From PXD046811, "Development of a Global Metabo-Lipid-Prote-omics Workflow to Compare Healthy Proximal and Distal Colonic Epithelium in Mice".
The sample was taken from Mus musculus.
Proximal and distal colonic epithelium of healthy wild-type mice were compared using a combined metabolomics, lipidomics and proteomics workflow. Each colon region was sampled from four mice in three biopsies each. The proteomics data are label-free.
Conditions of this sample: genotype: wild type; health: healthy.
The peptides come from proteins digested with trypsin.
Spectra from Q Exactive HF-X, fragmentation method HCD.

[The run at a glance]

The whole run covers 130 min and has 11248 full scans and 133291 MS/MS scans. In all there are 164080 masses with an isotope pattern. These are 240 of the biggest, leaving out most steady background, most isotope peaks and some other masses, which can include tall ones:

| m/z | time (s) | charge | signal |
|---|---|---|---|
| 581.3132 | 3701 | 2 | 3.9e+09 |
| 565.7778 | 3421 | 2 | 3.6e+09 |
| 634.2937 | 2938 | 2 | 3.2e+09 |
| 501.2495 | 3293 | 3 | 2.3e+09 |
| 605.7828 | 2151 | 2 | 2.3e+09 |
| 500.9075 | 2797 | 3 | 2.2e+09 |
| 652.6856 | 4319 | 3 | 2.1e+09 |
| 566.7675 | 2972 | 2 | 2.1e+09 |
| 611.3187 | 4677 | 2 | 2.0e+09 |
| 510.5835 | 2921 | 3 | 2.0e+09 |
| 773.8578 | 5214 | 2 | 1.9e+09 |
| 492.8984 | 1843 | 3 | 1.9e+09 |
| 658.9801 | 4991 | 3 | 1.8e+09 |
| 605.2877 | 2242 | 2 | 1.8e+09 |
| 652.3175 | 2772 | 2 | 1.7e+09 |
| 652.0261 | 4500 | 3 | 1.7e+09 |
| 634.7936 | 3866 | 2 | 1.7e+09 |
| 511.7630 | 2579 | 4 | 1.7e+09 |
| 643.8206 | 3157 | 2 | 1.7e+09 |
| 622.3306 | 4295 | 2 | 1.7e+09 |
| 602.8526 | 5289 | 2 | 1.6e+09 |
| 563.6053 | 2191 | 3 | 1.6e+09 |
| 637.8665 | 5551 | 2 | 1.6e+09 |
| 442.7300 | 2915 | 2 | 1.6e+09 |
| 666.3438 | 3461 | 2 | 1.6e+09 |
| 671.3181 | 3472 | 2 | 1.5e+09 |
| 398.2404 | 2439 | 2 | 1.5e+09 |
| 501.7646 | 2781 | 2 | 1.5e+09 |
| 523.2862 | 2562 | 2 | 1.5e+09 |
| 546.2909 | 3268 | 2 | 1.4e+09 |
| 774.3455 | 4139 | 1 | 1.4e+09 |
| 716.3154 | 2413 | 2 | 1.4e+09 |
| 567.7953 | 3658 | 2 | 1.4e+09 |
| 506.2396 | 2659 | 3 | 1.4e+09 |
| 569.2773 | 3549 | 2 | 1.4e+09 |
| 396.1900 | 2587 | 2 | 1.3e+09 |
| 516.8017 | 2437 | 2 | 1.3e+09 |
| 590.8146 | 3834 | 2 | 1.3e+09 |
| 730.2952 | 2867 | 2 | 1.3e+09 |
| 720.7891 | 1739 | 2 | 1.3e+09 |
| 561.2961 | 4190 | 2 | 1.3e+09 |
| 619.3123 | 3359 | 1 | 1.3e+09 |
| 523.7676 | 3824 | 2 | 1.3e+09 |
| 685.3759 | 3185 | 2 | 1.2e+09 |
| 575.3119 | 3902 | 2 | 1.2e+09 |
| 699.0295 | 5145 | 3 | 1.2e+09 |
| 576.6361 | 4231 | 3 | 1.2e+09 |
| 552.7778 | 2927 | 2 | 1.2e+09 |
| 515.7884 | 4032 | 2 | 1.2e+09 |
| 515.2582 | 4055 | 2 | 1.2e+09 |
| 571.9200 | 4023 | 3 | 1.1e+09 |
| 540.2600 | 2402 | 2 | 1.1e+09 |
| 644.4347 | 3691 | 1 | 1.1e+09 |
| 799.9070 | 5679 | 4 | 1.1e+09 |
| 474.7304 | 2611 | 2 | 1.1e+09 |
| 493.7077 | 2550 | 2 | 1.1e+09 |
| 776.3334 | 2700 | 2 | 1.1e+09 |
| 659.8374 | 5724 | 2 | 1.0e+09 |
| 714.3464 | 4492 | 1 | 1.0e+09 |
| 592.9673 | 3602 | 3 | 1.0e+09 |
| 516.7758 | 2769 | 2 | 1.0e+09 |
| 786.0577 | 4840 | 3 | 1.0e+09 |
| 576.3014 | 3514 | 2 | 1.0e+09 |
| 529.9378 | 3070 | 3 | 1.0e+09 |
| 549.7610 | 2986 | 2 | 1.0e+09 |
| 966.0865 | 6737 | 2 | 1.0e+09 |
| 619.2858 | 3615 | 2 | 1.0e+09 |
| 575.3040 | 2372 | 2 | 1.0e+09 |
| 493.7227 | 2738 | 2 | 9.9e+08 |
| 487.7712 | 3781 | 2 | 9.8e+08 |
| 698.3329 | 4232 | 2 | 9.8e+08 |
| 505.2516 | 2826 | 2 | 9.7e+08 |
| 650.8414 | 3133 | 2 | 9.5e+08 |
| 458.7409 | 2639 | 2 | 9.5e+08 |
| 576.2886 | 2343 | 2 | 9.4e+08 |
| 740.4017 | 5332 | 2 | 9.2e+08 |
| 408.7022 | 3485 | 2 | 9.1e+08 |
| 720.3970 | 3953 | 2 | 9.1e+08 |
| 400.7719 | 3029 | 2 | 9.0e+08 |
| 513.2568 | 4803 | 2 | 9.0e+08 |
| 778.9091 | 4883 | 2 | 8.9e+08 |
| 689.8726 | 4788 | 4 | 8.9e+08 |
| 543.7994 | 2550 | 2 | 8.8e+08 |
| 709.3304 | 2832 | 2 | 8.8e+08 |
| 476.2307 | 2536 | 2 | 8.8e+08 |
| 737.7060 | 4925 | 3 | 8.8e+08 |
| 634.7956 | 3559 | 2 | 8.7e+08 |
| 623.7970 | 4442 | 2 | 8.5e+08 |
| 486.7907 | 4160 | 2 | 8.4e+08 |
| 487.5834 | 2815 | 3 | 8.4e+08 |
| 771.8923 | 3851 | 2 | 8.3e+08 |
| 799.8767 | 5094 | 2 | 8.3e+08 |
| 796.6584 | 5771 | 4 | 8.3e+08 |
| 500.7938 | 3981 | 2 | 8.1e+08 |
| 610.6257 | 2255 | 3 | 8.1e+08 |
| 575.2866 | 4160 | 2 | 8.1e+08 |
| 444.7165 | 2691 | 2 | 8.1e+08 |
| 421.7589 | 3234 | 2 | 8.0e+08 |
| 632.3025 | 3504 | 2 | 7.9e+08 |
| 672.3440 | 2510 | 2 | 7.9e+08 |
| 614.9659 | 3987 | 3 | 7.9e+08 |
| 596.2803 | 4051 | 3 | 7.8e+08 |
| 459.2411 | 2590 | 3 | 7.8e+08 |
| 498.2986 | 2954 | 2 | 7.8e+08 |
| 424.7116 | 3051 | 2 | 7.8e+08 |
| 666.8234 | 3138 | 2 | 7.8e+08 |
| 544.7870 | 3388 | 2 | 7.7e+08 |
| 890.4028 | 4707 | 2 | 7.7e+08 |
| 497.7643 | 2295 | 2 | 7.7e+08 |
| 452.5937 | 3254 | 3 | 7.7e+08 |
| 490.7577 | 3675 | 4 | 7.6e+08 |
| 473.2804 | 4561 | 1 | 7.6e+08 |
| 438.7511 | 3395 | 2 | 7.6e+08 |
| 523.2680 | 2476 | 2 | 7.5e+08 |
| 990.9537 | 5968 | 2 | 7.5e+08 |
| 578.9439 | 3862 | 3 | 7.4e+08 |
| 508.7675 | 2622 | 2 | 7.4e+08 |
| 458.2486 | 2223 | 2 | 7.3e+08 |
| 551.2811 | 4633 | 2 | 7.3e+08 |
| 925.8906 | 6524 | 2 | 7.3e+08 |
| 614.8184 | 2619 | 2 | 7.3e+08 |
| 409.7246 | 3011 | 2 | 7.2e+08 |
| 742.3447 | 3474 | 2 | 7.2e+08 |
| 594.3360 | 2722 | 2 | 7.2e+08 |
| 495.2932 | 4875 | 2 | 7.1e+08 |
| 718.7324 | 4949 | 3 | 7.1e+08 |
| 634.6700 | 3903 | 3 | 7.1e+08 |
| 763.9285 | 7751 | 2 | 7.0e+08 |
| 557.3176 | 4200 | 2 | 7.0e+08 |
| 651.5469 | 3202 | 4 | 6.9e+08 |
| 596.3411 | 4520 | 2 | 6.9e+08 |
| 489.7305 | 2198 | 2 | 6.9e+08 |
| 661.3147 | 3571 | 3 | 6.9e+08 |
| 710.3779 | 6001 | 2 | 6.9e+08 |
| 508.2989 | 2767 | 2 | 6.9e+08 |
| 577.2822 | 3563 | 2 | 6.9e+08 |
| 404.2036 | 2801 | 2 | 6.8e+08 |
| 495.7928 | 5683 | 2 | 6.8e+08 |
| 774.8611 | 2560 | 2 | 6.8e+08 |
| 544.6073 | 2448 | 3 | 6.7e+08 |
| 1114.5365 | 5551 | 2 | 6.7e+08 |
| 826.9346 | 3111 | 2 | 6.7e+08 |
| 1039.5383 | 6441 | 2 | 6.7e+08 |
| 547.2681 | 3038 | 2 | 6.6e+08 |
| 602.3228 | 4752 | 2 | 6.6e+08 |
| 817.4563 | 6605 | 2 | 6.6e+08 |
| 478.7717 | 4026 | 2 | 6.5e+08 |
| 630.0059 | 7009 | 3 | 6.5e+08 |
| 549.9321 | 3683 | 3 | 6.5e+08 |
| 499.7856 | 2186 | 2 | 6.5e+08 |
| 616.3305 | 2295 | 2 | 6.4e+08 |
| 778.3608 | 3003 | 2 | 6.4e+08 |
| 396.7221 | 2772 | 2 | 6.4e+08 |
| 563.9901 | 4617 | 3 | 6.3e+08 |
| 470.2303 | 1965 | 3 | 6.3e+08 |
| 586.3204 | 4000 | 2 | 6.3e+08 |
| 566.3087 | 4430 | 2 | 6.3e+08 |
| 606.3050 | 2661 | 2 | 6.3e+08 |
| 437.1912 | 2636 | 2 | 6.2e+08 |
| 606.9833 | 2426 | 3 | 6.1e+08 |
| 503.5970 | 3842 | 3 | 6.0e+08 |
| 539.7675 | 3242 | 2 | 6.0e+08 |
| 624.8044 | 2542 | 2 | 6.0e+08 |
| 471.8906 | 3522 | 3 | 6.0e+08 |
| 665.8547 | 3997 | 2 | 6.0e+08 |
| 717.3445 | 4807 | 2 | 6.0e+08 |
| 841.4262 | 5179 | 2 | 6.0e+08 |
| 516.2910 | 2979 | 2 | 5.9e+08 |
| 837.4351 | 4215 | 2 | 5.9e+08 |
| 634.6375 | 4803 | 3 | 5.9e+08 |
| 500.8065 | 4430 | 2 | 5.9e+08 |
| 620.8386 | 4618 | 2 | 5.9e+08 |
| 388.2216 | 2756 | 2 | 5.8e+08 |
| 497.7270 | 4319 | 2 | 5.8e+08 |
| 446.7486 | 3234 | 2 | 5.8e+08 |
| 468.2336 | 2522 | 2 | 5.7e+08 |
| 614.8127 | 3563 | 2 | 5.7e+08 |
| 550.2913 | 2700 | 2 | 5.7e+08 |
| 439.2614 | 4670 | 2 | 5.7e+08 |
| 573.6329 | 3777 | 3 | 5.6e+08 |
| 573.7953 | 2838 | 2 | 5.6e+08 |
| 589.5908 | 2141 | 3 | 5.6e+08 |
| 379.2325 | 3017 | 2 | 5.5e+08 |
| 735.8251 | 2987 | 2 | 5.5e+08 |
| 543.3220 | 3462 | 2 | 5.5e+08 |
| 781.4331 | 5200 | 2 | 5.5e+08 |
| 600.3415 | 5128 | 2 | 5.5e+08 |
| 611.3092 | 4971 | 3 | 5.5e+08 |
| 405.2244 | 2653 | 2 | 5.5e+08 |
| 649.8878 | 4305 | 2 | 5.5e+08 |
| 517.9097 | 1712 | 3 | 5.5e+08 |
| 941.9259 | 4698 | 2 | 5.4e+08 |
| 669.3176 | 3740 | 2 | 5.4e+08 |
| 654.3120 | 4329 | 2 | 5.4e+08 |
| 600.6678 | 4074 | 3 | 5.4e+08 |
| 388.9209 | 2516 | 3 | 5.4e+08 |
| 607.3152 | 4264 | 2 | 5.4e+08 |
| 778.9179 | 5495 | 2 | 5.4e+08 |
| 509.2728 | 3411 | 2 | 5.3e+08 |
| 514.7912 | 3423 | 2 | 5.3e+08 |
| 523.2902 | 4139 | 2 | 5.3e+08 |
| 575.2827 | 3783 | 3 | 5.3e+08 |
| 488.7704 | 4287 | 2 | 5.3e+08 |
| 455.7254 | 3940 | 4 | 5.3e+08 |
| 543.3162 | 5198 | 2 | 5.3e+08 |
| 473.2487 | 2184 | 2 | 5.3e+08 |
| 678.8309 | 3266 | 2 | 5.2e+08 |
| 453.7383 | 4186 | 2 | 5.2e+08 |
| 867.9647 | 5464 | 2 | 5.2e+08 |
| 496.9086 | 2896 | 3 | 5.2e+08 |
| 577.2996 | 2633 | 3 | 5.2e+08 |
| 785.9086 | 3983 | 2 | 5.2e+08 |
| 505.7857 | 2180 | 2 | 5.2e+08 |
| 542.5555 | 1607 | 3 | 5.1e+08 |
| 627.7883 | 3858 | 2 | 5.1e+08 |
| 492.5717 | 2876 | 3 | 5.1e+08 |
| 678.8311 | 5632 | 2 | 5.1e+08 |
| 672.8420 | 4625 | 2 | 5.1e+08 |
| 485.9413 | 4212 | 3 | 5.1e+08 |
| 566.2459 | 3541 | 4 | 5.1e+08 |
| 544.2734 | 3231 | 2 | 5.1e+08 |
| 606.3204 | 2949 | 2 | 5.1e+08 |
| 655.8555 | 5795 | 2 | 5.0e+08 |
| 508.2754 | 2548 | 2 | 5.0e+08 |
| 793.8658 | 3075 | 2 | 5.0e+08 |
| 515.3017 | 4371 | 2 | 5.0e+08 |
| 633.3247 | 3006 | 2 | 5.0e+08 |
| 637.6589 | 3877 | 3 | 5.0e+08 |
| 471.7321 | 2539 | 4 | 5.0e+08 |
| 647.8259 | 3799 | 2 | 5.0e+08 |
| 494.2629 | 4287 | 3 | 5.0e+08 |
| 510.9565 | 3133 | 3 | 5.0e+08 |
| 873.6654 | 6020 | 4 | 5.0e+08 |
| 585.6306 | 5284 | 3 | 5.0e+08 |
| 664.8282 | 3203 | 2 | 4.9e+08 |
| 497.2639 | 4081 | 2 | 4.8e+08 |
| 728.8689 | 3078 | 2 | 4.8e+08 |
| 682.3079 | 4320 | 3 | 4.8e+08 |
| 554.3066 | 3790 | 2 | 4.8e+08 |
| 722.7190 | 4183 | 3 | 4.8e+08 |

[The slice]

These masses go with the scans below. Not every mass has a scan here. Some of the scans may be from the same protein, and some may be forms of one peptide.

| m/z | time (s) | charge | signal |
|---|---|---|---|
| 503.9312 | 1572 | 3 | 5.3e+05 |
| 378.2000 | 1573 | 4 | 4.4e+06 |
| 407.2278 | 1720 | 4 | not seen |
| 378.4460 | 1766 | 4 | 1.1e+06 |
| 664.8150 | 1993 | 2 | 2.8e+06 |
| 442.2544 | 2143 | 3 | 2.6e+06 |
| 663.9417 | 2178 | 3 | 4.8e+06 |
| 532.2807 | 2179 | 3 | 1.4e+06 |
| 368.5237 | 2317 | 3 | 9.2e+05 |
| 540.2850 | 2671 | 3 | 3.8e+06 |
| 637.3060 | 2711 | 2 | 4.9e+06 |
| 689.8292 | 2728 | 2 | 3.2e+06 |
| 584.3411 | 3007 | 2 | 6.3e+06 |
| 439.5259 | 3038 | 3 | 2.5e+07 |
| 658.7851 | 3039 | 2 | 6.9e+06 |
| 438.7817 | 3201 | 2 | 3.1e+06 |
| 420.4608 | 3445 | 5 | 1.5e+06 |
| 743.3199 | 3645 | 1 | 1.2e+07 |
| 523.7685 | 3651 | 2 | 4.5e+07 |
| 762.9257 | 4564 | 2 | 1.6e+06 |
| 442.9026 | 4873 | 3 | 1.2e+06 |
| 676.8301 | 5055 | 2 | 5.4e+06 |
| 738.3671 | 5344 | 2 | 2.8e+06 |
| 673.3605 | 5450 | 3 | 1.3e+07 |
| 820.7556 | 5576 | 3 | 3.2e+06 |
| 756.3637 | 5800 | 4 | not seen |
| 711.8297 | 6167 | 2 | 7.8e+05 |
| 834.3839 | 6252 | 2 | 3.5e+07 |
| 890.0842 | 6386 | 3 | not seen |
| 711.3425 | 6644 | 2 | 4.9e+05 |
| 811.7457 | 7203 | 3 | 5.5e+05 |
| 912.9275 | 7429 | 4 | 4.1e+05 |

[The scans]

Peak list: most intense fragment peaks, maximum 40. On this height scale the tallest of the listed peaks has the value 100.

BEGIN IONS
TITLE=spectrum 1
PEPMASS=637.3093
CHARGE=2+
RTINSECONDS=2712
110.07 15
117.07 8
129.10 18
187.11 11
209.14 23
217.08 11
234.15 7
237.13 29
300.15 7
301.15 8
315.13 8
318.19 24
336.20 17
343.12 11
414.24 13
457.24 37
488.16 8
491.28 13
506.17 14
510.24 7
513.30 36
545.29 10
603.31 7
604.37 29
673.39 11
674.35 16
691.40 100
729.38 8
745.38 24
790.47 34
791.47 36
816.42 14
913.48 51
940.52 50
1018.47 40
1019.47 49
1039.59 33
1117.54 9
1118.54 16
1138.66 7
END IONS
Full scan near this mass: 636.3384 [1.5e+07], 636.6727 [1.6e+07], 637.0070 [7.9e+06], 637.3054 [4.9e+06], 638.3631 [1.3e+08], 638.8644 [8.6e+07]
Fragment assignments: y5 (603.31), y6 (674.35), y7 (745.38), y8 (816.42), y9 (913.48), y9^2+ (457.24), b2 (217.08), b4-H2O (343.12)
Suggested sequence: ESGSPAAADRAEL [probable, 90%]
Protein: Methionine-R-sulfoxide reductase B3, mitochondrial (Msrb3, Q8BU85)

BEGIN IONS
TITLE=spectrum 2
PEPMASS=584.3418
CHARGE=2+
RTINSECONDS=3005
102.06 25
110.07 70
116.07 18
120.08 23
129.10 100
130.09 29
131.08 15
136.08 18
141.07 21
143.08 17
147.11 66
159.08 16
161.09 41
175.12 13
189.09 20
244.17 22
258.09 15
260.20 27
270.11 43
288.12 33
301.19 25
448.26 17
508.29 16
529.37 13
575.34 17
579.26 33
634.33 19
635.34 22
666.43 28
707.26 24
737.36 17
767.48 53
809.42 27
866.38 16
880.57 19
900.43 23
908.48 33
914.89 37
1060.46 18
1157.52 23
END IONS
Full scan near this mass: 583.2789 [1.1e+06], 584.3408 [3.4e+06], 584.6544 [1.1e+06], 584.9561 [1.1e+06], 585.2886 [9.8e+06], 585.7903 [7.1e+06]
Fragment assignments: y1 (147.11), y2 (260.20), y5 (529.37), y6 (666.43), y7 (767.48), y8 (880.57), b2 (159.08), b3 (288.12), b8 (809.42), b9 (908.48), y1-H2O (129.10), y1-NH3 (130.09), b2-H2O (141.07), b3-H2O (270.11), a2 (131.08), p-H2O^2+ (575.34), Imm-E (102.06), Imm-H (110.07)
Suggested sequence: GTEITHAVVIK [confident, 99%]
Protein: Eukaryotic translation initiation factor 3 subunit C (Eif3c, Q8R1B4)

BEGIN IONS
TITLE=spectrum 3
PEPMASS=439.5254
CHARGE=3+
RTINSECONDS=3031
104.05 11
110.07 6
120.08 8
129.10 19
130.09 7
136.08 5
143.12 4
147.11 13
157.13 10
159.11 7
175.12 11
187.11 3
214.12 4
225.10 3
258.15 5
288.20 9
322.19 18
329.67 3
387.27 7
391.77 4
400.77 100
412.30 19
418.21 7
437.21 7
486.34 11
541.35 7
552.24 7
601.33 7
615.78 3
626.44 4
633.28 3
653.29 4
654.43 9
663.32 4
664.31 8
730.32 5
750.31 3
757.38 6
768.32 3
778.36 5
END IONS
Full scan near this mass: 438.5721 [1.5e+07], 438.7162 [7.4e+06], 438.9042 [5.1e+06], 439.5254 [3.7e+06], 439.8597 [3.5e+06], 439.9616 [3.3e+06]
Fragment assignments: y1 (175.12), y2 (322.19), y3 (437.21), y4 (552.24), y5 (653.29), y6 (768.32), b4 (418.21), y6-H2O (750.31), Imm-M (104.05), Imm-F (120.08)
Suggested sequence: KTGMMDTDDFR [confident, 99%]
Protein: F-actin cross-linking protein (Actn1, A1BN54)

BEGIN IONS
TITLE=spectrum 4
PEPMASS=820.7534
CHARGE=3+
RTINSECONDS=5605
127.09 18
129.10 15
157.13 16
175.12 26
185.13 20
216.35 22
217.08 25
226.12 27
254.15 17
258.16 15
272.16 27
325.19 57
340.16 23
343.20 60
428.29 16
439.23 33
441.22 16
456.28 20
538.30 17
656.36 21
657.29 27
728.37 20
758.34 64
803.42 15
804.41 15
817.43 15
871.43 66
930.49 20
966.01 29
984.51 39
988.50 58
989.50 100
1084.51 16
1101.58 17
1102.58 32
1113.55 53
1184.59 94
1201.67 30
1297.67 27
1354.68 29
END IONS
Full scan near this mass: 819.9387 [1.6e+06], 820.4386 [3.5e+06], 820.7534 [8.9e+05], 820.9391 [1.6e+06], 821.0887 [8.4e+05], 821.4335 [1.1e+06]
Fragment assignments: y1 (175.12), y17^2+ (930.49), y18^2+ (966.01), b2 (217.08)
Suggested sequence: SEAELATALSDKQGLETEVAELR [possible, 60%]; else anything else [possible, 40%]
Protein: Lamin-B2 (Lmnb2, P21619), if the peptide is right

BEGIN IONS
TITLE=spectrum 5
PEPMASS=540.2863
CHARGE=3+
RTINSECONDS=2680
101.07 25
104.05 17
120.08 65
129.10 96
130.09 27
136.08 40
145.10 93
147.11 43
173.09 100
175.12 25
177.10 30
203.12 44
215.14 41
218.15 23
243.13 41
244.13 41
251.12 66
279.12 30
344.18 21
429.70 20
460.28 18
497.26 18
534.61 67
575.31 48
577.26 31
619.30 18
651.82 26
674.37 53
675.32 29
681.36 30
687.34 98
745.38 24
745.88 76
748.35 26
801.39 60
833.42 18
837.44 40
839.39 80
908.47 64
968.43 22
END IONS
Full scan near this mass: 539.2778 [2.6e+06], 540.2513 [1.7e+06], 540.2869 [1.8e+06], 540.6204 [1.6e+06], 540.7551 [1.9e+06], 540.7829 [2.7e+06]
Fragment assignments: y1 (147.11), y2 (218.15), y11^2+ (681.36), y12^2+ (745.88), b10^2+ (651.82), y1-H2O (129.10), y1-NH3 (130.09), p-NH3^3+ (534.61), Imm-Q (101.07), Imm-Y (136.08)
Suggested sequence: KEEYERLPQEVAK [probable, 90%]
Protein: Deoxynucleoside triphosphate triphosphohydrolase SAMHD1 (Samhd1, Q60710)

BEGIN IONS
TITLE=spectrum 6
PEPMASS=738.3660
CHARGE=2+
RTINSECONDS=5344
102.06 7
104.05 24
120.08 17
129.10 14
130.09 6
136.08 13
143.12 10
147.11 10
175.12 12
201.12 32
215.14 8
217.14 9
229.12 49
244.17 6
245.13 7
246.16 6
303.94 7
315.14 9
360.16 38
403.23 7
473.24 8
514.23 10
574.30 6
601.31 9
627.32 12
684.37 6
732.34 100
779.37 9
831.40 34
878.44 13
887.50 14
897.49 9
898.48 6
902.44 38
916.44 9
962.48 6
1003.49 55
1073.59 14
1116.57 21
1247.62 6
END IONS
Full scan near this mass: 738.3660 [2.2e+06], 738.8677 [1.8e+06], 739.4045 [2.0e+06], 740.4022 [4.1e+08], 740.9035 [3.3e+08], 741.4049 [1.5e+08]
Fragment assignments: y1 (175.12), y2 (246.16), y6 (732.34), y7 (831.40), y8 (902.44), y9 (1003.49), y10 (1116.57), y11 (1247.62), b2 (229.12), b3 (360.16), b4 (473.24), b5 (574.30), b6-H2O (627.32), a2 (201.12), LT internal (215.14), IM-CO internal (217.14), IM internal (245.13), Imm-E (102.06), Imm-M (104.05)
Suggested sequence: DIMLTAVPMEEAR [confident, 99%]
Protein: Cadherin-related family member 5 (Cdhr5, Q8VHF2)

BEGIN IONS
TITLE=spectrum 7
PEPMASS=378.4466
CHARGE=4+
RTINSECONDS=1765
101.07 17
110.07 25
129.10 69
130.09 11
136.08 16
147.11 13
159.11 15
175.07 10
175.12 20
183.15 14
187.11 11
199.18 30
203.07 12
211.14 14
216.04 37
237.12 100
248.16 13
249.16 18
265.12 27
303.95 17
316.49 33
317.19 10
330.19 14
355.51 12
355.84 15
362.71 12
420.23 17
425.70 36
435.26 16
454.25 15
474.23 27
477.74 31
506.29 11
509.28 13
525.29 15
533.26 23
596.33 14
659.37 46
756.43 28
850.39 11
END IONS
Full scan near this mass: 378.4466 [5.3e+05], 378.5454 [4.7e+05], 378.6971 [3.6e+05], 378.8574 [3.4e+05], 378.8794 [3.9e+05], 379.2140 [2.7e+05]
Fragment assignments: y1 (175.12), y3 (317.19), y4 (454.25), y5 (525.29), y6 (596.33), y7^2+ (362.71), y8^2+ (420.23), y9^2+ (477.74), y10-NH3^2+ (533.26), a2 (199.18), Imm-Q (101.07), Imm-H (110.07)
Suggested sequence: LLSDQN[Deamidated]DKAAHAAR [probable, 95%]
Protein: Lamin-B2 (Lmnb2, P21619)

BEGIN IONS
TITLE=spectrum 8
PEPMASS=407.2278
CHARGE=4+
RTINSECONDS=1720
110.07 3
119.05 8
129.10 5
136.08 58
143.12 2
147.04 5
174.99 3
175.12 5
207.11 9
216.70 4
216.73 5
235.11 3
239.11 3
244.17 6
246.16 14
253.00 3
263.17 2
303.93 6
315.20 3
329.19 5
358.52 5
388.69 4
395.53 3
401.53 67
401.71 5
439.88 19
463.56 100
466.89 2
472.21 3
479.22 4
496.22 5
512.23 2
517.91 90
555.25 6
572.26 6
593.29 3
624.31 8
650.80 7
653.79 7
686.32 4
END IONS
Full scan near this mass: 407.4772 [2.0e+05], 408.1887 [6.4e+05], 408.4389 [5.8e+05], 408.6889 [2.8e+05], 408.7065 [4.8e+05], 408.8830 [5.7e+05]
Fragment assignments: y2 (244.17), y5^2+ (263.17), b3 (315.20), y1-H2O (129.10)
Suggested sequence: KVSKQEEASGGPLAPK [possible, 60%]; else anything else [possible, 40%]
Protein: Vasodilator-stimulated phosphoprotein (Vasp, P70460), if the peptide is right

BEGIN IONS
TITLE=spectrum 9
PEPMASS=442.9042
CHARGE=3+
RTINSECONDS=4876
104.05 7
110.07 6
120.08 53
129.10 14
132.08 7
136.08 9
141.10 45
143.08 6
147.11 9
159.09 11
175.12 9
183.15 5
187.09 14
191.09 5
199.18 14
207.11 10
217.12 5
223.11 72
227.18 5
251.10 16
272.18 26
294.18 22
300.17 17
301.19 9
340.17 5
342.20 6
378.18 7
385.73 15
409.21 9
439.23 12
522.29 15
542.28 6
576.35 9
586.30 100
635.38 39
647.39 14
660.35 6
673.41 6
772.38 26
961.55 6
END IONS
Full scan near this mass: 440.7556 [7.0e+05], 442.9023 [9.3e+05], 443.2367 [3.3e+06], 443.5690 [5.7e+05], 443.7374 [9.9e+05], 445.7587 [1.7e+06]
Fragment assignments: y1 (147.11), y5 (576.35), y6 (647.39), y10 (961.55), y1-H2O (129.10), a2 (207.11), Imm-M (104.05), Imm-F (120.08)
Suggested sequence: FSMGSAVAGMLKK [probable, 90%]
Protein: Complex I assembly factor ACAD9, mitochondrial (Acad9, Q8JZN5)

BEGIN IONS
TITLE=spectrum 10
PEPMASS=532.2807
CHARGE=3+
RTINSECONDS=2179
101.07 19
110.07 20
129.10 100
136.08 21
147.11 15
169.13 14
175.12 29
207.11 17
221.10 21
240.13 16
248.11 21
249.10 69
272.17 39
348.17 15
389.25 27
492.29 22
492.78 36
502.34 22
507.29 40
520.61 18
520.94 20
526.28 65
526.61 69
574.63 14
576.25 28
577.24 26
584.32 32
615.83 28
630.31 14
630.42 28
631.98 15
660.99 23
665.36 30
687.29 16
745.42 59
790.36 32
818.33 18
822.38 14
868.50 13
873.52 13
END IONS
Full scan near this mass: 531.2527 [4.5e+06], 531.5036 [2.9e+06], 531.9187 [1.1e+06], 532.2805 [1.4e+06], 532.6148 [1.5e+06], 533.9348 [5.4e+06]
Fragment assignments: y1 (175.12), y3 (389.25), y4 (502.34), y6 (745.42), y7 (873.52), y10^2+ (615.83), y11^2+ (665.36), y8-H2O^2+ (492.29), y8-NH3^2+ (492.78), b2-H2O (248.11), b2-NH3 (249.10), b3-NH3 (348.17), b5-H2O (576.25), b5-NH3 (577.24), a1 (101.07), p-H2O^3+ (526.28), p-NH3^3+ (526.61), Imm-H (110.07)
Suggested sequence: QHVNDQKDQLTLR [confident, 99%]
Protein: Cingulin (Cgn, P59242)

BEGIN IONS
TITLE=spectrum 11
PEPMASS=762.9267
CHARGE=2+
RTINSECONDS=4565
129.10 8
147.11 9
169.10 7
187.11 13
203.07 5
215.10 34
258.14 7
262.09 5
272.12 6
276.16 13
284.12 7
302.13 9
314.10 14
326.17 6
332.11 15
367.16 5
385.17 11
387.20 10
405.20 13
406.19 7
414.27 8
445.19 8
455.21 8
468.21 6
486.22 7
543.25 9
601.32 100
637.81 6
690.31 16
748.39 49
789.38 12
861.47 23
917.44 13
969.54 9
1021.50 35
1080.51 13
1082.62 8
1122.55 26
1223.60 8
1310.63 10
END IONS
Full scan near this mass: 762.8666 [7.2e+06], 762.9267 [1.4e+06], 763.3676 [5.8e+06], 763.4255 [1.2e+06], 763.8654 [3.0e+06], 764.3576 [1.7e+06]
Fragment assignments: y1 (147.11), y4 (414.27), y10 (969.54), y11 (1082.62), y1-H2O (129.10)
Suggested sequence: AGSNILGNSPSLPVAK [probable, 90%]
Protein: Transmembrane protease serine 4 (Tmprss4, Q8VCA5)
Looks chimeric with: VDSTTC[Carbamidomethyl]LFPVEEK, charge 2, m/z 762.87; its peaks: b2 (215.10), y2 (276.16), b3 (302.13), y3 (405.20), y5 (601.32), y6 (748.39), y7 (861.47), y8 (1021.50), y9 (1122.55), y10 (1223.60), y11 (1310.63)

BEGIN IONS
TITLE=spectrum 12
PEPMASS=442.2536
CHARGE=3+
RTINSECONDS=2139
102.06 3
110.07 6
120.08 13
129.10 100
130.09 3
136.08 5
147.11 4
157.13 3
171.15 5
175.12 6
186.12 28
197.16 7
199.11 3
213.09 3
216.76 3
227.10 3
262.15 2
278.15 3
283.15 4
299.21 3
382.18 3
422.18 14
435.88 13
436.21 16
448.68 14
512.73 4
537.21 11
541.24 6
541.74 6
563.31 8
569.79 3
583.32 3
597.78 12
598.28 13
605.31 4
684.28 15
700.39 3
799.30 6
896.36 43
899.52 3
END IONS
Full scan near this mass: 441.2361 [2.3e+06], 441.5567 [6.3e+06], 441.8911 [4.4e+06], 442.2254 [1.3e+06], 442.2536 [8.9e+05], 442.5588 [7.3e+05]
Fragment assignments: y1 (147.11), y6 (700.39), y8 (899.52), y10^2+ (563.31), y1-H2O (129.10), y1-NH3 (130.09), Imm-E (102.06)
Suggested sequence: AKPEKAPDVELK [probable, 90%]
Protein: Deoxynucleoside triphosphate triphosphohydrolase SAMHD1 (Samhd1, Q60710)

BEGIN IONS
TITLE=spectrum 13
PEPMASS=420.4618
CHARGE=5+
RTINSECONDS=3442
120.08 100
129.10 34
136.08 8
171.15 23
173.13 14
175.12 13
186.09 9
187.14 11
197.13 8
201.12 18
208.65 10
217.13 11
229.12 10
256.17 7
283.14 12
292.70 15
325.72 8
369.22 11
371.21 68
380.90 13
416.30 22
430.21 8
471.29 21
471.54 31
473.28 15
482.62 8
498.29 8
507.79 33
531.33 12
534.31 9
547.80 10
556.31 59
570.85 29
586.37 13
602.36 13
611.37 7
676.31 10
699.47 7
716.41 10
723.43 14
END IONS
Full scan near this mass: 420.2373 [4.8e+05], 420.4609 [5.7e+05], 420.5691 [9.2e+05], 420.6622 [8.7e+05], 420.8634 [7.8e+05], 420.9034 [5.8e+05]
Fragment assignments: y1 (175.12), y9^2+ (570.85), y9^3+ (380.90), y12^2+ (723.43), y12^3+ (482.62), a2 (171.15), Imm-F (120.08)
Suggested sequence: VVQVVKPHAPLIKFPNRR [possible, 60%]; else anything else [possible, 40%]
Protein: Alpha-ketoglutarate dehydrogenase component 4 (Kgd4, Q9CQX8), if the peptide is right
Looks chimeric with: FPGQLNADLRK, charge 3, m/z 420.24; its peaks: y3 (416.30), b4 (430.21), y5 (602.36), y6 (716.41)

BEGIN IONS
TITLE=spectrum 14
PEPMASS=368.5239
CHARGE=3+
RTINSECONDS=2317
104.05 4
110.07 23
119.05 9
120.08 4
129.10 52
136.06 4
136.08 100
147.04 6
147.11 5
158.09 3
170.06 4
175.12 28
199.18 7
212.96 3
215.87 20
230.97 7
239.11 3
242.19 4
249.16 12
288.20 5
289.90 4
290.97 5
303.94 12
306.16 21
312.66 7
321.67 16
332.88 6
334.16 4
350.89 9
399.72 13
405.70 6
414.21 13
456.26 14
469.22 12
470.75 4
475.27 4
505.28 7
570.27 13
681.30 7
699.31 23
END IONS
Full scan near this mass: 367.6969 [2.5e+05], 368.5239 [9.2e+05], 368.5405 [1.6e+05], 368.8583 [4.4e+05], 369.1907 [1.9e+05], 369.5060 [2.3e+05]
Fragment assignments: y1 (175.12), y2 (306.16), y3 (469.22), y4 (570.27), y5 (699.31), y6^2+ (414.21), y7^2+ (470.75), y1-NH3 (158.09), y5-H2O (681.30), y6-NH3^2+ (405.70), a2 (249.16), IK internal (242.19), Imm-M (104.05), Imm-Y (136.08)
Suggested sequence: YIKETYMR [confident, 99%]
Protein: Peroxisomal acyl-coenzyme A oxidase 1 (Acox1, Q9R0H0)

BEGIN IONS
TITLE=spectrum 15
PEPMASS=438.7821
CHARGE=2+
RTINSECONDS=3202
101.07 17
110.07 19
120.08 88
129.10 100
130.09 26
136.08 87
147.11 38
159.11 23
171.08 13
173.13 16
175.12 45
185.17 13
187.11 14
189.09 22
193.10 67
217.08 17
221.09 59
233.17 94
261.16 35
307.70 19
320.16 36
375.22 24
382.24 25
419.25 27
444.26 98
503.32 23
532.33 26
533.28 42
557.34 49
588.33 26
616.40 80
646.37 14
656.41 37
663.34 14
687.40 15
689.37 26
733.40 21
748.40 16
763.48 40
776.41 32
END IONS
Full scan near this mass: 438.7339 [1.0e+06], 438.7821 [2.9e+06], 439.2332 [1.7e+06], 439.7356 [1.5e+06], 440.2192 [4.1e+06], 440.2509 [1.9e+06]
Fragment assignments: y1 (147.11), y3 (375.22), y4 (503.32), y5 (616.40), y6 (763.48), y6^2+ (382.24), b2 (261.16), y1-H2O (129.10), y1-NH3 (130.09), a2 (233.17), Imm-F (120.08)
Suggested sequence: LFLKVEK [confident, 99%]
Protein: Cytoskeleton-associated protein 4 (Ckap4, Q8BMK4)
Looks chimeric with: GYVLPTAR, charge 2, m/z 438.75; its peaks: y1 (175.12), b2 (221.09), b3 (320.16), y4 (444.26), y5 (557.34), y6 (656.41)

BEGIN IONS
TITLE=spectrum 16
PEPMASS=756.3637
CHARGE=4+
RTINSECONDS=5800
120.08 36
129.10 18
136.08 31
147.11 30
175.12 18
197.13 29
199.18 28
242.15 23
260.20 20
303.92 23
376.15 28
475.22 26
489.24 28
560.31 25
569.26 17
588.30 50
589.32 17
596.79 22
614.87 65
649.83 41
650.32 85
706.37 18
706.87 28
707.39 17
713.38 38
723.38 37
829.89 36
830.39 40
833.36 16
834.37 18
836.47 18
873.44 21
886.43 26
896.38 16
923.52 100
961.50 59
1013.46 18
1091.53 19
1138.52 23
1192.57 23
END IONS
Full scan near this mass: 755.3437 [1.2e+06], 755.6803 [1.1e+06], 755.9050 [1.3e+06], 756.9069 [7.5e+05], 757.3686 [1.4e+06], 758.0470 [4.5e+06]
Fragment assignments: y1 (175.12), y15^2+ (829.89), y16^2+ (886.43), b7 (896.38), b9^2+ (569.26), Imm-Y (136.08), y15^2+ isotope (830.39)
Suggested sequence: WMHPSQELQIIGTYAQTEMGHGTHLR with an M+1 precursor [unlikely, 30%]; else WMHPSQELQ[Deamidated]IIGTYAQTEMGHGTHLR [unlikely, 25%]; else anything else [possible, 45%]
A deamidated peptide is hard to tell from a heavier isotope of the unmodified one.
Protein: Peroxisomal acyl-coenzyme A oxidase 1 (Acox1, Q9R0H0), if the peptide is right

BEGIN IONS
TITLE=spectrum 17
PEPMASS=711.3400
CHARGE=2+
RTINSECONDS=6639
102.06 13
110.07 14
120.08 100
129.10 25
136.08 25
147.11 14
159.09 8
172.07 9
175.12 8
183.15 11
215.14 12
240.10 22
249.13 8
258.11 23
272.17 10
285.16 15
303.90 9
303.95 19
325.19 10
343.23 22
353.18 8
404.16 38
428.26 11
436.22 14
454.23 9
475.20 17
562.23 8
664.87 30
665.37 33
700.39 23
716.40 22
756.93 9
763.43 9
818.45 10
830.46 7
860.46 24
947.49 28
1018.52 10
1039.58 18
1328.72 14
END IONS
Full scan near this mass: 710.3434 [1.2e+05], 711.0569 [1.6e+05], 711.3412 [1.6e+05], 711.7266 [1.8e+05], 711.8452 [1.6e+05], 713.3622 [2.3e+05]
Fragment assignments: y1 (147.11), y3 (343.23), y6 (716.40), y8 (860.46), y9 (947.49), y10 (1018.52), b3 (404.16), b4 (475.20), b5 (562.23), y1-H2O (129.10), Imm-E (102.06), Imm-F (120.08)
Suggested sequence: C[Pyro-carbamidomethyl]LFASGSPFEPVK [likely, 70%]; else anything else [unlikely, 30%]
Protein: NAD-dependent malic enzyme, mitochondrial (Me2, Q99KE1), if the peptide is right

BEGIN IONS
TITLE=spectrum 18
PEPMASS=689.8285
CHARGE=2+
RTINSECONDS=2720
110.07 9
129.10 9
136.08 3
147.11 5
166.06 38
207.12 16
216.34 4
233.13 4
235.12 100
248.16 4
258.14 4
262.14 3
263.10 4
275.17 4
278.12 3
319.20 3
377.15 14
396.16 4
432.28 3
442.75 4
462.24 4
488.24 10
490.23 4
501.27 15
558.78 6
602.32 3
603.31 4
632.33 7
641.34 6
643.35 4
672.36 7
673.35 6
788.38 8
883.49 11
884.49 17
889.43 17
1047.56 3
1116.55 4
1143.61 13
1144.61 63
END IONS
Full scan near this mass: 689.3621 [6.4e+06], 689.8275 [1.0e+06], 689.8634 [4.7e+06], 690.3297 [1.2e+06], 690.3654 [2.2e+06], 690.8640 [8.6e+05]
Fragment assignments: y1 (147.11), y4 (488.24), y6 (673.35), y7 (788.38), y8 (889.43), y11 (1116.55), y11^2+ (558.78), b2 (263.10), b4 (377.15), b5 (490.23), y1-H2O (129.10), a5 (462.24)
Suggested sequence: DFGGITN[Deamidated]GKPEDK [confident, 99%]
Protein: Complex I assembly factor ACAD9, mitochondrial (Acad9, Q8JZN5)

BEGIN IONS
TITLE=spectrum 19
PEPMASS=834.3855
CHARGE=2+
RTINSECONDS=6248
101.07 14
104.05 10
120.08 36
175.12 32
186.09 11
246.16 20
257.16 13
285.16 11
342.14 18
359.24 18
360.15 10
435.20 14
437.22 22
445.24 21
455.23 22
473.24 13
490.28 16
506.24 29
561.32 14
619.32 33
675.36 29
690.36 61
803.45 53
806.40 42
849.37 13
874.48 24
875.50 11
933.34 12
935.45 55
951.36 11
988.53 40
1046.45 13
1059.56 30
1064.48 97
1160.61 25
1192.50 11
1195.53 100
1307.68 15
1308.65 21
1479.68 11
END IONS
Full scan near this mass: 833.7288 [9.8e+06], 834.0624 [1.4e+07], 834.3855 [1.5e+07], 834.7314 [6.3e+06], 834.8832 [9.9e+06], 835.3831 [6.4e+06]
Fragment assignments: y1 (175.12), y2 (246.16), y3 (359.24), y4 (490.28), y5 (561.32), y6 (675.36), y7 (806.40), y8 (935.45), y9 (1064.48), y10 (1195.53), y14 (1479.68), b5 (360.15), b6 (473.24), b5-H2O (342.14), b6-H2O (455.23), a6 (445.24), NA internal (186.09), GGGL internal (285.16), Imm-M (104.05)
Suggested sequence: STGGGLMEEMNAMLAR [confident, 99%]
Protein: Vasodilator-stimulated phosphoprotein (Vasp, P70460)
Looks chimeric with: EGMTKDEC[Carbamidomethyl]LQFTANALALAMER, charge 3, m/z 833.73; its peaks: y3 (435.20), y4 (506.24), y5 (619.32), y6 (690.36), y7 (803.45), y8 (874.48), b8 (951.36), y9 (988.53), y10 (1059.56), y11 (1160.61), b10 (1192.50), y12 (1307.68)

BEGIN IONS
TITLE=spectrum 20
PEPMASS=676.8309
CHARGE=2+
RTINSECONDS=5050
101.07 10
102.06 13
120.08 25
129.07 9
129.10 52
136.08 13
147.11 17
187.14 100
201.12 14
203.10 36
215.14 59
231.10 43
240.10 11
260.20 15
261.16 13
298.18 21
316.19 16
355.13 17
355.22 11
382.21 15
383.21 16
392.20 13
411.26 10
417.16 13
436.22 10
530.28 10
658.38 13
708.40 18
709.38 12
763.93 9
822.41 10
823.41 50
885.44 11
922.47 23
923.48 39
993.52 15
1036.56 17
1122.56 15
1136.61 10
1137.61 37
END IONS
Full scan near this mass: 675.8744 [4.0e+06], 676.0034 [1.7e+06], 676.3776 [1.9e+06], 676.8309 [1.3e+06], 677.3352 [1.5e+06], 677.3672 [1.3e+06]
Fragment assignments: y1 (147.11), y3 (261.16), y4 (392.20), y8 (823.41), y10 (993.52), y11 (1122.56), b2 (231.10), b4 (417.16), y1-H2O (129.10), a2 (203.10), Imm-E (102.06), Imm-F (120.08)
Suggested sequence: TEEGLGFNIMGGK [confident, 99%]
Protein: Protein lin-7 homolog C (Lin7c, O88952)

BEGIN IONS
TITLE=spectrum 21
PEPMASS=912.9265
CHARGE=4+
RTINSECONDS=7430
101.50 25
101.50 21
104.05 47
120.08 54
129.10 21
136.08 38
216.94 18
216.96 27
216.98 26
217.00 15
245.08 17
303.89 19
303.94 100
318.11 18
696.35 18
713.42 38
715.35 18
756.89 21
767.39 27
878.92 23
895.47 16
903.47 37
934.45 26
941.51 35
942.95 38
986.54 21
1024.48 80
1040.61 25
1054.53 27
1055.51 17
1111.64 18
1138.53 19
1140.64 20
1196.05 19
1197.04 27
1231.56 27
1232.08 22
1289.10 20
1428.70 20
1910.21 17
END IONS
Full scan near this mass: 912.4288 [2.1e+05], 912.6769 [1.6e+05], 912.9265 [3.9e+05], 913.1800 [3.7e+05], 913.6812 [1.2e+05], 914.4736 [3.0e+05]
Fragment assignments: y12 (1428.70), y15^2+ (878.92), y16^2+ (942.95), y17^2+ (1024.48), y19^2+ (1138.53), y20^2+ (1196.05), y21^2+ (1231.56), b9 (1054.53), y1-H2O (129.10), y7-H2O (903.47), y16-NH3^2+ (934.45), DE internal (245.08), MAD internal (318.11), Imm-M (104.05), Imm-F (120.08), Imm-Y (136.08)
Suggested sequence: FAFEEGLFLMADEVYQDNVYAEGSQFHSFKK with an M+2 precursor [probable, 90%]
Protein: Alanine aminotransferase 1 (Gpt, Q8QZR5)

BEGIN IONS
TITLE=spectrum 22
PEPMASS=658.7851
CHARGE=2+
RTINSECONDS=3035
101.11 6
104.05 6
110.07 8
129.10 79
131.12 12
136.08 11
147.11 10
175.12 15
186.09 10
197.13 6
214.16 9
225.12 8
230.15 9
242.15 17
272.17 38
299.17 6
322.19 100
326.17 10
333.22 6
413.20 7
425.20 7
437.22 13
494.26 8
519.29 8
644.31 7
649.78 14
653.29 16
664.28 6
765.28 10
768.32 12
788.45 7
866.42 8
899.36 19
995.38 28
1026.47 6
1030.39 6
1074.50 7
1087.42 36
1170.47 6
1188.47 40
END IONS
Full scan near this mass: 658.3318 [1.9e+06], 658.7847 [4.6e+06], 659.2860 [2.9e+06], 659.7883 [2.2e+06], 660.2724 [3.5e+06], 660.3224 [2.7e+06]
The same neutral mass as scan 3, at another charge and at about the same time. Recurring here: scan 3's y1, y2, y3, y5 and y6.
Fragment assignments: y1 (175.12), y2 (322.19), y3 (437.22), y5 (653.29), y6 (768.32), y7 (899.36), y8 (1030.39), y9 (1087.42), y10 (1188.47), b2 (230.15), b6 (664.28), b9 (995.38), y10-H2O (1170.47), a1 (101.11), p-H2O^2+ (649.78), Imm-M (104.05)
Suggested sequence: KTGMMDTDDFR [confident, 99%]
Protein: F-actin cross-linking protein (Actn1, A1BN54)

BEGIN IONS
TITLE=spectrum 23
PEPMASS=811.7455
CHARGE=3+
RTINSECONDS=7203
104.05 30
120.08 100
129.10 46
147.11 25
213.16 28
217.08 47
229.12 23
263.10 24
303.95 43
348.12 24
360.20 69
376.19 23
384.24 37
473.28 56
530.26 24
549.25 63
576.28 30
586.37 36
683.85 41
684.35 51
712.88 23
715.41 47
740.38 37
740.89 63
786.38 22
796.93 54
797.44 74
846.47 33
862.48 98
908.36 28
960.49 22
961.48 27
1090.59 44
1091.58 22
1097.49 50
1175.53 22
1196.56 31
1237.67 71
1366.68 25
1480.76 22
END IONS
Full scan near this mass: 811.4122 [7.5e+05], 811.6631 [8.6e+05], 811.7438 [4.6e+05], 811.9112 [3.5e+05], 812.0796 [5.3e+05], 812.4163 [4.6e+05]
Fragment assignments: y4 (360.20), y5 (473.28), y6 (586.37), y7 (715.41), y8 (862.48), y10 (1090.59), y11 (1237.67), b3 (384.24), b11 (1097.49), b11^2+ (549.25), b12 (1196.56), b15^2+ (786.38), ES internal (217.08), DI internal (229.12), FD internal (263.10), FDI internal (376.19), Imm-F (120.08)
Suggested sequence: NRIPESGGDNGVFDIFELIGGAR [probable, 90%]
Protein: Thrombospondin-1 (Thbs1, P35441)

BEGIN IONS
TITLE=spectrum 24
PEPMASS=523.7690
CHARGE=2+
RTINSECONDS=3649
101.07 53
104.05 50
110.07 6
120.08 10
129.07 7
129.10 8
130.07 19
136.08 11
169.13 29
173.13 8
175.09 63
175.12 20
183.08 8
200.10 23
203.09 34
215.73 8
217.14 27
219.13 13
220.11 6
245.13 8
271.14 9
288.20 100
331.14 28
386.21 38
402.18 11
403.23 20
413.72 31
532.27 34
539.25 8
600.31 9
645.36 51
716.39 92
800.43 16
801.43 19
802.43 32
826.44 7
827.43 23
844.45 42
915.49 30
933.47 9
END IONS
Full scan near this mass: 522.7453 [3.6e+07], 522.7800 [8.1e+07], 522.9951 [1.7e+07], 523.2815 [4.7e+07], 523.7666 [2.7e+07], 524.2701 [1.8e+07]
Fragment assignments: y1 (175.12), y2 (288.20), y3 (403.23), y4 (532.27), y5 (645.36), y6 (716.39), y7 (844.45), y8 (915.49), b2 (203.09), b3 (331.14), b4 (402.18), y7-H2O (826.44), y7-NH3 (827.43), y7-H2O^2+ (413.72), a2 (175.09), AQ internal (200.10), AQA internal (271.14), Imm-Q (101.07), Imm-M (104.05)
Suggested sequence: MAQALEDLR [confident, 99%]
Protein: Lamin-B2 (Lmnb2, P21619)

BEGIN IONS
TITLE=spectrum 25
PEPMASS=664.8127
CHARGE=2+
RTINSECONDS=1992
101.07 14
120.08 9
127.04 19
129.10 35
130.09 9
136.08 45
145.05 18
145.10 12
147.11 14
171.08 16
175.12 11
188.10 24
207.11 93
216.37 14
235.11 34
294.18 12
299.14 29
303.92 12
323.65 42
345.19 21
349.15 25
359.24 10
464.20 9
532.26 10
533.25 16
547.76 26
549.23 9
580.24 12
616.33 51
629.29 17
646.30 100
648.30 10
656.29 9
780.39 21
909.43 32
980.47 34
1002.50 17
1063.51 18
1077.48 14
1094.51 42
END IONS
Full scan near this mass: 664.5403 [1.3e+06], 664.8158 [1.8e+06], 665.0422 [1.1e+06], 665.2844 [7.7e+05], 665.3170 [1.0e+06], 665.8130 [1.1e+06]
Fragment assignments: y1 (147.11), y2 (294.18), y6 (780.39), y7 (909.43), y8 (980.47), y9 (1094.51), y9^2+ (547.76), y10^2+ (629.29), b2 (235.11), b3 (349.15), b5 (549.23), y1-H2O (129.10), y1-NH3 (130.09), y9-NH3 (1077.48), a2 (207.11), p-NH3^2+ (656.29), Imm-F (120.08), Imm-Y (136.08)
Suggested sequence: AYNAEDNEKFK [confident, 99%]
Protein: CXXC motif containing zinc binding protein (Czib, Q8BHG2)

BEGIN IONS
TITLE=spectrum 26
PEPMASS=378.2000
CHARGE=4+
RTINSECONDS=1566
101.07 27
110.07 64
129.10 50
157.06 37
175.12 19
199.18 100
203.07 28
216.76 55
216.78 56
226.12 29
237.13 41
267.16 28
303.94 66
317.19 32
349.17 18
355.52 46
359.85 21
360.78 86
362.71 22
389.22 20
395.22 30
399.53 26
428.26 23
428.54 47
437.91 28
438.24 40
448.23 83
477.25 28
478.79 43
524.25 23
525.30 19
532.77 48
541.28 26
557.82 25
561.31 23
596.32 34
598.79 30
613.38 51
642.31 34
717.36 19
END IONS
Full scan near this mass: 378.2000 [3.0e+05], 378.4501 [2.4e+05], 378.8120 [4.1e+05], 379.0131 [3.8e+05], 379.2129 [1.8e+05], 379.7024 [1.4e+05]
Against scan 7, the neutral mass is about 0.99 Da lighter. The peaks in common include scan 7's y1, y3, y5, y6 and y7^2+. Shifted by that mass, divided by the ion's charge: scan 7's y9^2+ to 477.25.
Fragment assignments: y1 (175.12), y3 (317.19), y5 (525.30), y6 (596.32), y7^2+ (362.71), y9^2+ (477.25), y10^2+ (541.28), y11^2+ (598.79), y11^3+ (399.53), y12^2+ (642.31), y12^3+ (428.54), y10-NH3^2+ (532.77), a2 (199.18), Imm-Q (101.07), Imm-H (110.07)
Suggested sequence: LLSDQNDKAAHAAR [confident, 99%]
Protein: Lamin-B2 (Lmnb2, P21619)

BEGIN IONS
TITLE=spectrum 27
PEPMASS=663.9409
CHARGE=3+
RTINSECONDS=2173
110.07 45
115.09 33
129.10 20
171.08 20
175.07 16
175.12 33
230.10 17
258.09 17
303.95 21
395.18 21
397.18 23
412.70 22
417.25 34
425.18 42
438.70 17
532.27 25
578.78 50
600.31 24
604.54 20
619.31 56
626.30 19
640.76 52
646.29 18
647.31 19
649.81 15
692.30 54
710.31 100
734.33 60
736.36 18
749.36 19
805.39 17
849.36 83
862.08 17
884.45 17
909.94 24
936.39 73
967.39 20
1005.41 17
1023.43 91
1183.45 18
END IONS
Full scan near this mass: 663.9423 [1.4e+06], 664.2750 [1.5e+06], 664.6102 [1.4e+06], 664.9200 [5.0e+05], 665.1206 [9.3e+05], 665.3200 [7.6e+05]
Fragment assignments: y1 (175.12), y3 (417.25), y4 (532.27), y5 (619.31), y6 (734.33), y7 (849.36), y8 (936.39), y9 (1023.43), y10 (1183.45), y11^2+ (640.76), b4 (425.18), b7 (710.31), b9 (967.39), y9-H2O (1005.41), b7-H2O (692.30), b8-H2O^2+ (395.18), a4 (397.18), SS internal (175.07), PC[Carbamidomethyl]-CO internal (230.10), PC[Carbamidomethyl] internal (258.09), Imm-H (110.07)
Suggested sequence: SEAHPSTPC[Carbamidomethyl]SSDDSDLER [confident, 99%]
Protein: Vasodilator-stimulated phosphoprotein (Vasp, P70460)

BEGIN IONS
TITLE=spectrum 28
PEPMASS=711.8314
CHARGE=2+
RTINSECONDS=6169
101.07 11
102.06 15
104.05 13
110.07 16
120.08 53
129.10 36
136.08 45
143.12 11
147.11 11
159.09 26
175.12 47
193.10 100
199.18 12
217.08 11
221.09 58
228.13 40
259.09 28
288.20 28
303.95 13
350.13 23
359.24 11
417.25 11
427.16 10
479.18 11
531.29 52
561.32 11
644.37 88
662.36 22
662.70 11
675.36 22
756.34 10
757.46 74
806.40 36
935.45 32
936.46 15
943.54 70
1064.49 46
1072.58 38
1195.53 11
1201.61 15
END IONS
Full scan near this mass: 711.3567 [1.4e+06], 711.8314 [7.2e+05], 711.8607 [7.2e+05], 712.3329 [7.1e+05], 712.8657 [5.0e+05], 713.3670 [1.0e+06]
Compared with scan 19, the neutral mass is about 245.11 Da lighter. The peaks in common include scan 19's y1, y3, y5, y6, y7, y8, y9 and y10. Shifted by that mass: scan 19's b6 to 228.13 (b3 here).
Fragment assignments: y1 (175.12), y3 (359.24), y5 (561.32), y6 (675.36), y7 (806.40), y8 (935.45), y9 (1064.49), y10 (1195.53), b3 (228.13), Imm-E (102.06), Imm-M (104.05)
Suggested sequence: GGLMEEMNAMLAR [confident, 99%]
Protein: Vasodilator-stimulated phosphoprotein (Vasp, P70460)

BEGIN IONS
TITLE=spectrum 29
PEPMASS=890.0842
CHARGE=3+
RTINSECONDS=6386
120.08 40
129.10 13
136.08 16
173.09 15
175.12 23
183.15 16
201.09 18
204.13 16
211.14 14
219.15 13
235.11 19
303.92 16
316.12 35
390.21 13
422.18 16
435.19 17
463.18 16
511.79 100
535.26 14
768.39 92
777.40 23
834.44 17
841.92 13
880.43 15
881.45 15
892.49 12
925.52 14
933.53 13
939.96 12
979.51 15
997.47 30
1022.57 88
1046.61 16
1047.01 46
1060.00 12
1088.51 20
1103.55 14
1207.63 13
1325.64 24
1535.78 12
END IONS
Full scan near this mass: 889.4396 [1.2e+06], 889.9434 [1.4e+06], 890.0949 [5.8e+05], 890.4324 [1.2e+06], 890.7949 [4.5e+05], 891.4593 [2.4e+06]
Fragment assignments: y1 (175.12), y16^2+ (939.96), y17^2+ (997.47), y18^2+ (1047.01), y19^2+ (1103.55), b2 (201.09), b3 (316.12), b4 (463.18), a2 (173.09), a4 (435.19), Imm-F (120.08), Imm-Y (136.08)
Suggested sequence: AEDFIVDVIN[Deamidated]VDYGMEDKNPIDR [possible, 50%]; else AEDFIVDVINVDYGMEDKN[Deamidated]PIDR [unlikely, 25%]; else anything else [unlikely, 25%]
Too few site-determining ions to place the modification firmly.
Protein: Deoxynucleoside triphosphate triphosphohydrolase SAMHD1 (Samhd1, Q60710), if the peptide is right

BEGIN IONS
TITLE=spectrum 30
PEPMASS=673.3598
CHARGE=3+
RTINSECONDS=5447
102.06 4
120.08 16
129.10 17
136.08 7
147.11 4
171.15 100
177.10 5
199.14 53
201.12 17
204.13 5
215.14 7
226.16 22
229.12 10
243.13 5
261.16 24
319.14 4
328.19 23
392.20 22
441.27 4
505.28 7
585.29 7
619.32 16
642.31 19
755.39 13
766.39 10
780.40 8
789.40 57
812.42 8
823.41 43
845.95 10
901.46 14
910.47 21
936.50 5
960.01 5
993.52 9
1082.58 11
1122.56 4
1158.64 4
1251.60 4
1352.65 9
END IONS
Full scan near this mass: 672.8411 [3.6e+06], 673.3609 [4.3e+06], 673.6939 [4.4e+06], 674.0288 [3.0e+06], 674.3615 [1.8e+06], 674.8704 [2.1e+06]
Against scan 20, the neutral mass is about 665.41 Da heavier. The peaks in common include that scan's y1, y3, y4, y8, y10 and y11. Shifted by that mass: that scan's b4 to 1082.58 (b10 here).
Fragment assignments: y1 (147.11), y2 (204.13), y3 (261.16), y4 (392.20), y5 (505.28), y6 (619.32), y7 (766.39), y8 (823.41), y9 (936.50), y10 (993.52), y11 (1122.56), y12 (1251.60), y13 (1352.65), y15^2+ (789.40), y16^2+ (845.95), y17^2+ (910.47), y18^2+ (960.01), b2 (199.14), b3 (328.19), b4 (441.27), b10 (1082.58), y1-H2O (129.10), y15-H2O^2+ (780.40), y17-H2O^2+ (901.46), a2 (171.15), VE-CO internal (201.12), EL-CO internal (215.14), PK internal (226.16), VE internal (229.12), EL internal (243.13), GFN internal (319.14), PKTEE internal (585.29), PKTEEG internal (642.31), Imm-E (102.06), Imm-F (120.08)
Suggested sequence: VVELPKTEEGLGFNIMGGK [confident, 99%]
Protein: Protein lin-7 homolog C (Lin7c, O88952)

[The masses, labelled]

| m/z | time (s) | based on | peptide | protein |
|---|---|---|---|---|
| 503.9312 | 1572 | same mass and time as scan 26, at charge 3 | LLSDQNDKAAHAAR | Lmnb2 |
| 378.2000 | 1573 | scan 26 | LLSDQNDKAAHAAR | Lmnb2 |
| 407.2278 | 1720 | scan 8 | KVSKQEEASGGPLAPK (uncertain) | Vasp, if the peptide is right |
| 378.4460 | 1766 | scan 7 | LLSDQN[Deamidated]DKAAHAAR | Lmnb2 |
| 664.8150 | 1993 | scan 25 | AYNAEDNEKFK | Czib |
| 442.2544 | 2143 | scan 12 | AKPEKAPDVELK | Samhd1 |
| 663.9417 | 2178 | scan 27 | SEAHPSTPC[Carbamidomethyl]SSDDSDLER | Vasp |
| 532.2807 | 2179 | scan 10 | QHVNDQKDQLTLR | Cgn |
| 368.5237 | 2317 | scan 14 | YIKETYMR | Acox1 |
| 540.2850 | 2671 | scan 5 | KEEYERLPQEVAK | Samhd1 |
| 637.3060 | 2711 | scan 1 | ESGSPAAADRAEL | Msrb3 |
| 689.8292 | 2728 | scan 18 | DFGGITN[Deamidated]GKPEDK | Acad9 |
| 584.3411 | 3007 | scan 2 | GTEITHAVVIK | Eif3c |
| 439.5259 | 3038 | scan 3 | KTGMMDTDDFR | Actn1 |
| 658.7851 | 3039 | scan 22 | KTGMMDTDDFR | Actn1 |
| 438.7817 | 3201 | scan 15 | LFLKVEK | Ckap4 |
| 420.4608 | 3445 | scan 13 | VVQVVKPHAPLIKFPNRR (uncertain) | Kgd4, if the peptide is right |
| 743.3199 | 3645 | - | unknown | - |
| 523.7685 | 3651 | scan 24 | MAQALEDLR | Lmnb2 |
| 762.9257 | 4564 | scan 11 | AGSNILGNSPSLPVAK | Tmprss4 |
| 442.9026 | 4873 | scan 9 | FSMGSAVAGMLKK | Acad9 |
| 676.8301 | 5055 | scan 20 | TEEGLGFNIMGGK | Lin7c |
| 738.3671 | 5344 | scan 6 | DIMLTAVPMEEAR | Cdhr5 |
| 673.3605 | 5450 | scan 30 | VVELPKTEEGLGFNIMGGK | Lin7c |
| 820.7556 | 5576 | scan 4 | SEAELATALSDKQGLETEVAELR (uncertain) | Lmnb2, if the peptide is right |
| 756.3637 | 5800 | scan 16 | WMHPSQELQIIGTYAQTEMGHGTHLR with an M+1 precursor (only a guess) | Acox1, if the peptide is right |
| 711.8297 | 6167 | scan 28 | GGLMEEMNAMLAR | Vasp |
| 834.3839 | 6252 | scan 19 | STGGGLMEEMNAMLAR | Vasp |
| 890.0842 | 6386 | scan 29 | AEDFIVDVIN[Deamidated]VDYGMEDKNPIDR (uncertain) | Samhd1, if the peptide is right |
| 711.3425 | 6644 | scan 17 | C[Pyro-carbamidomethyl]LFASGSPFEPVK (uncertain) | Me2, if the peptide is right |
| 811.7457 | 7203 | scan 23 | NRIPESGGDNGVFDIFELIGGAR | Thbs1 |
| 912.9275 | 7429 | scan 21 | FAFEEGLFLMADEVYQDNVYAEGSQFHSFKK with an M+2 precursor | Gpt |

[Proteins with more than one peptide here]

- Scans 5 and 12: 2 peptides of Deoxynucleoside triphosphate triphosphohydrolase SAMHD1 (Samhd1, Q60710). These scans cover residues 512-536 of its 658 residues. Scan 29 may belong here too.
- Scans 7, 24 and 26: 2 peptides of Lamin-B2 (Lmnb2, P21619). These scans cover residues 234-242 and 269-282 of its 596 residues. Scan 4 may belong here too.
- Scans 9 and 18: 2 peptides of Complex I assembly factor ACAD9, mitochondrial (Acad9, Q8JZN5). These scans cover residues 254-266 and 309-321 of its 625 residues.
- Scans 19, 27 and 28: 3 peptides of Vasodilator-stimulated phosphoprotein (Vasp, P70460). These scans cover residues 254-269 and 324-341 of its 375 residues. Scan 8 may belong here too.
- Scans 20 and 30: 2 peptides of Protein lin-7 homolog C (Lin7c, O88952). These scans cover residues 93-111 of its 197 residues.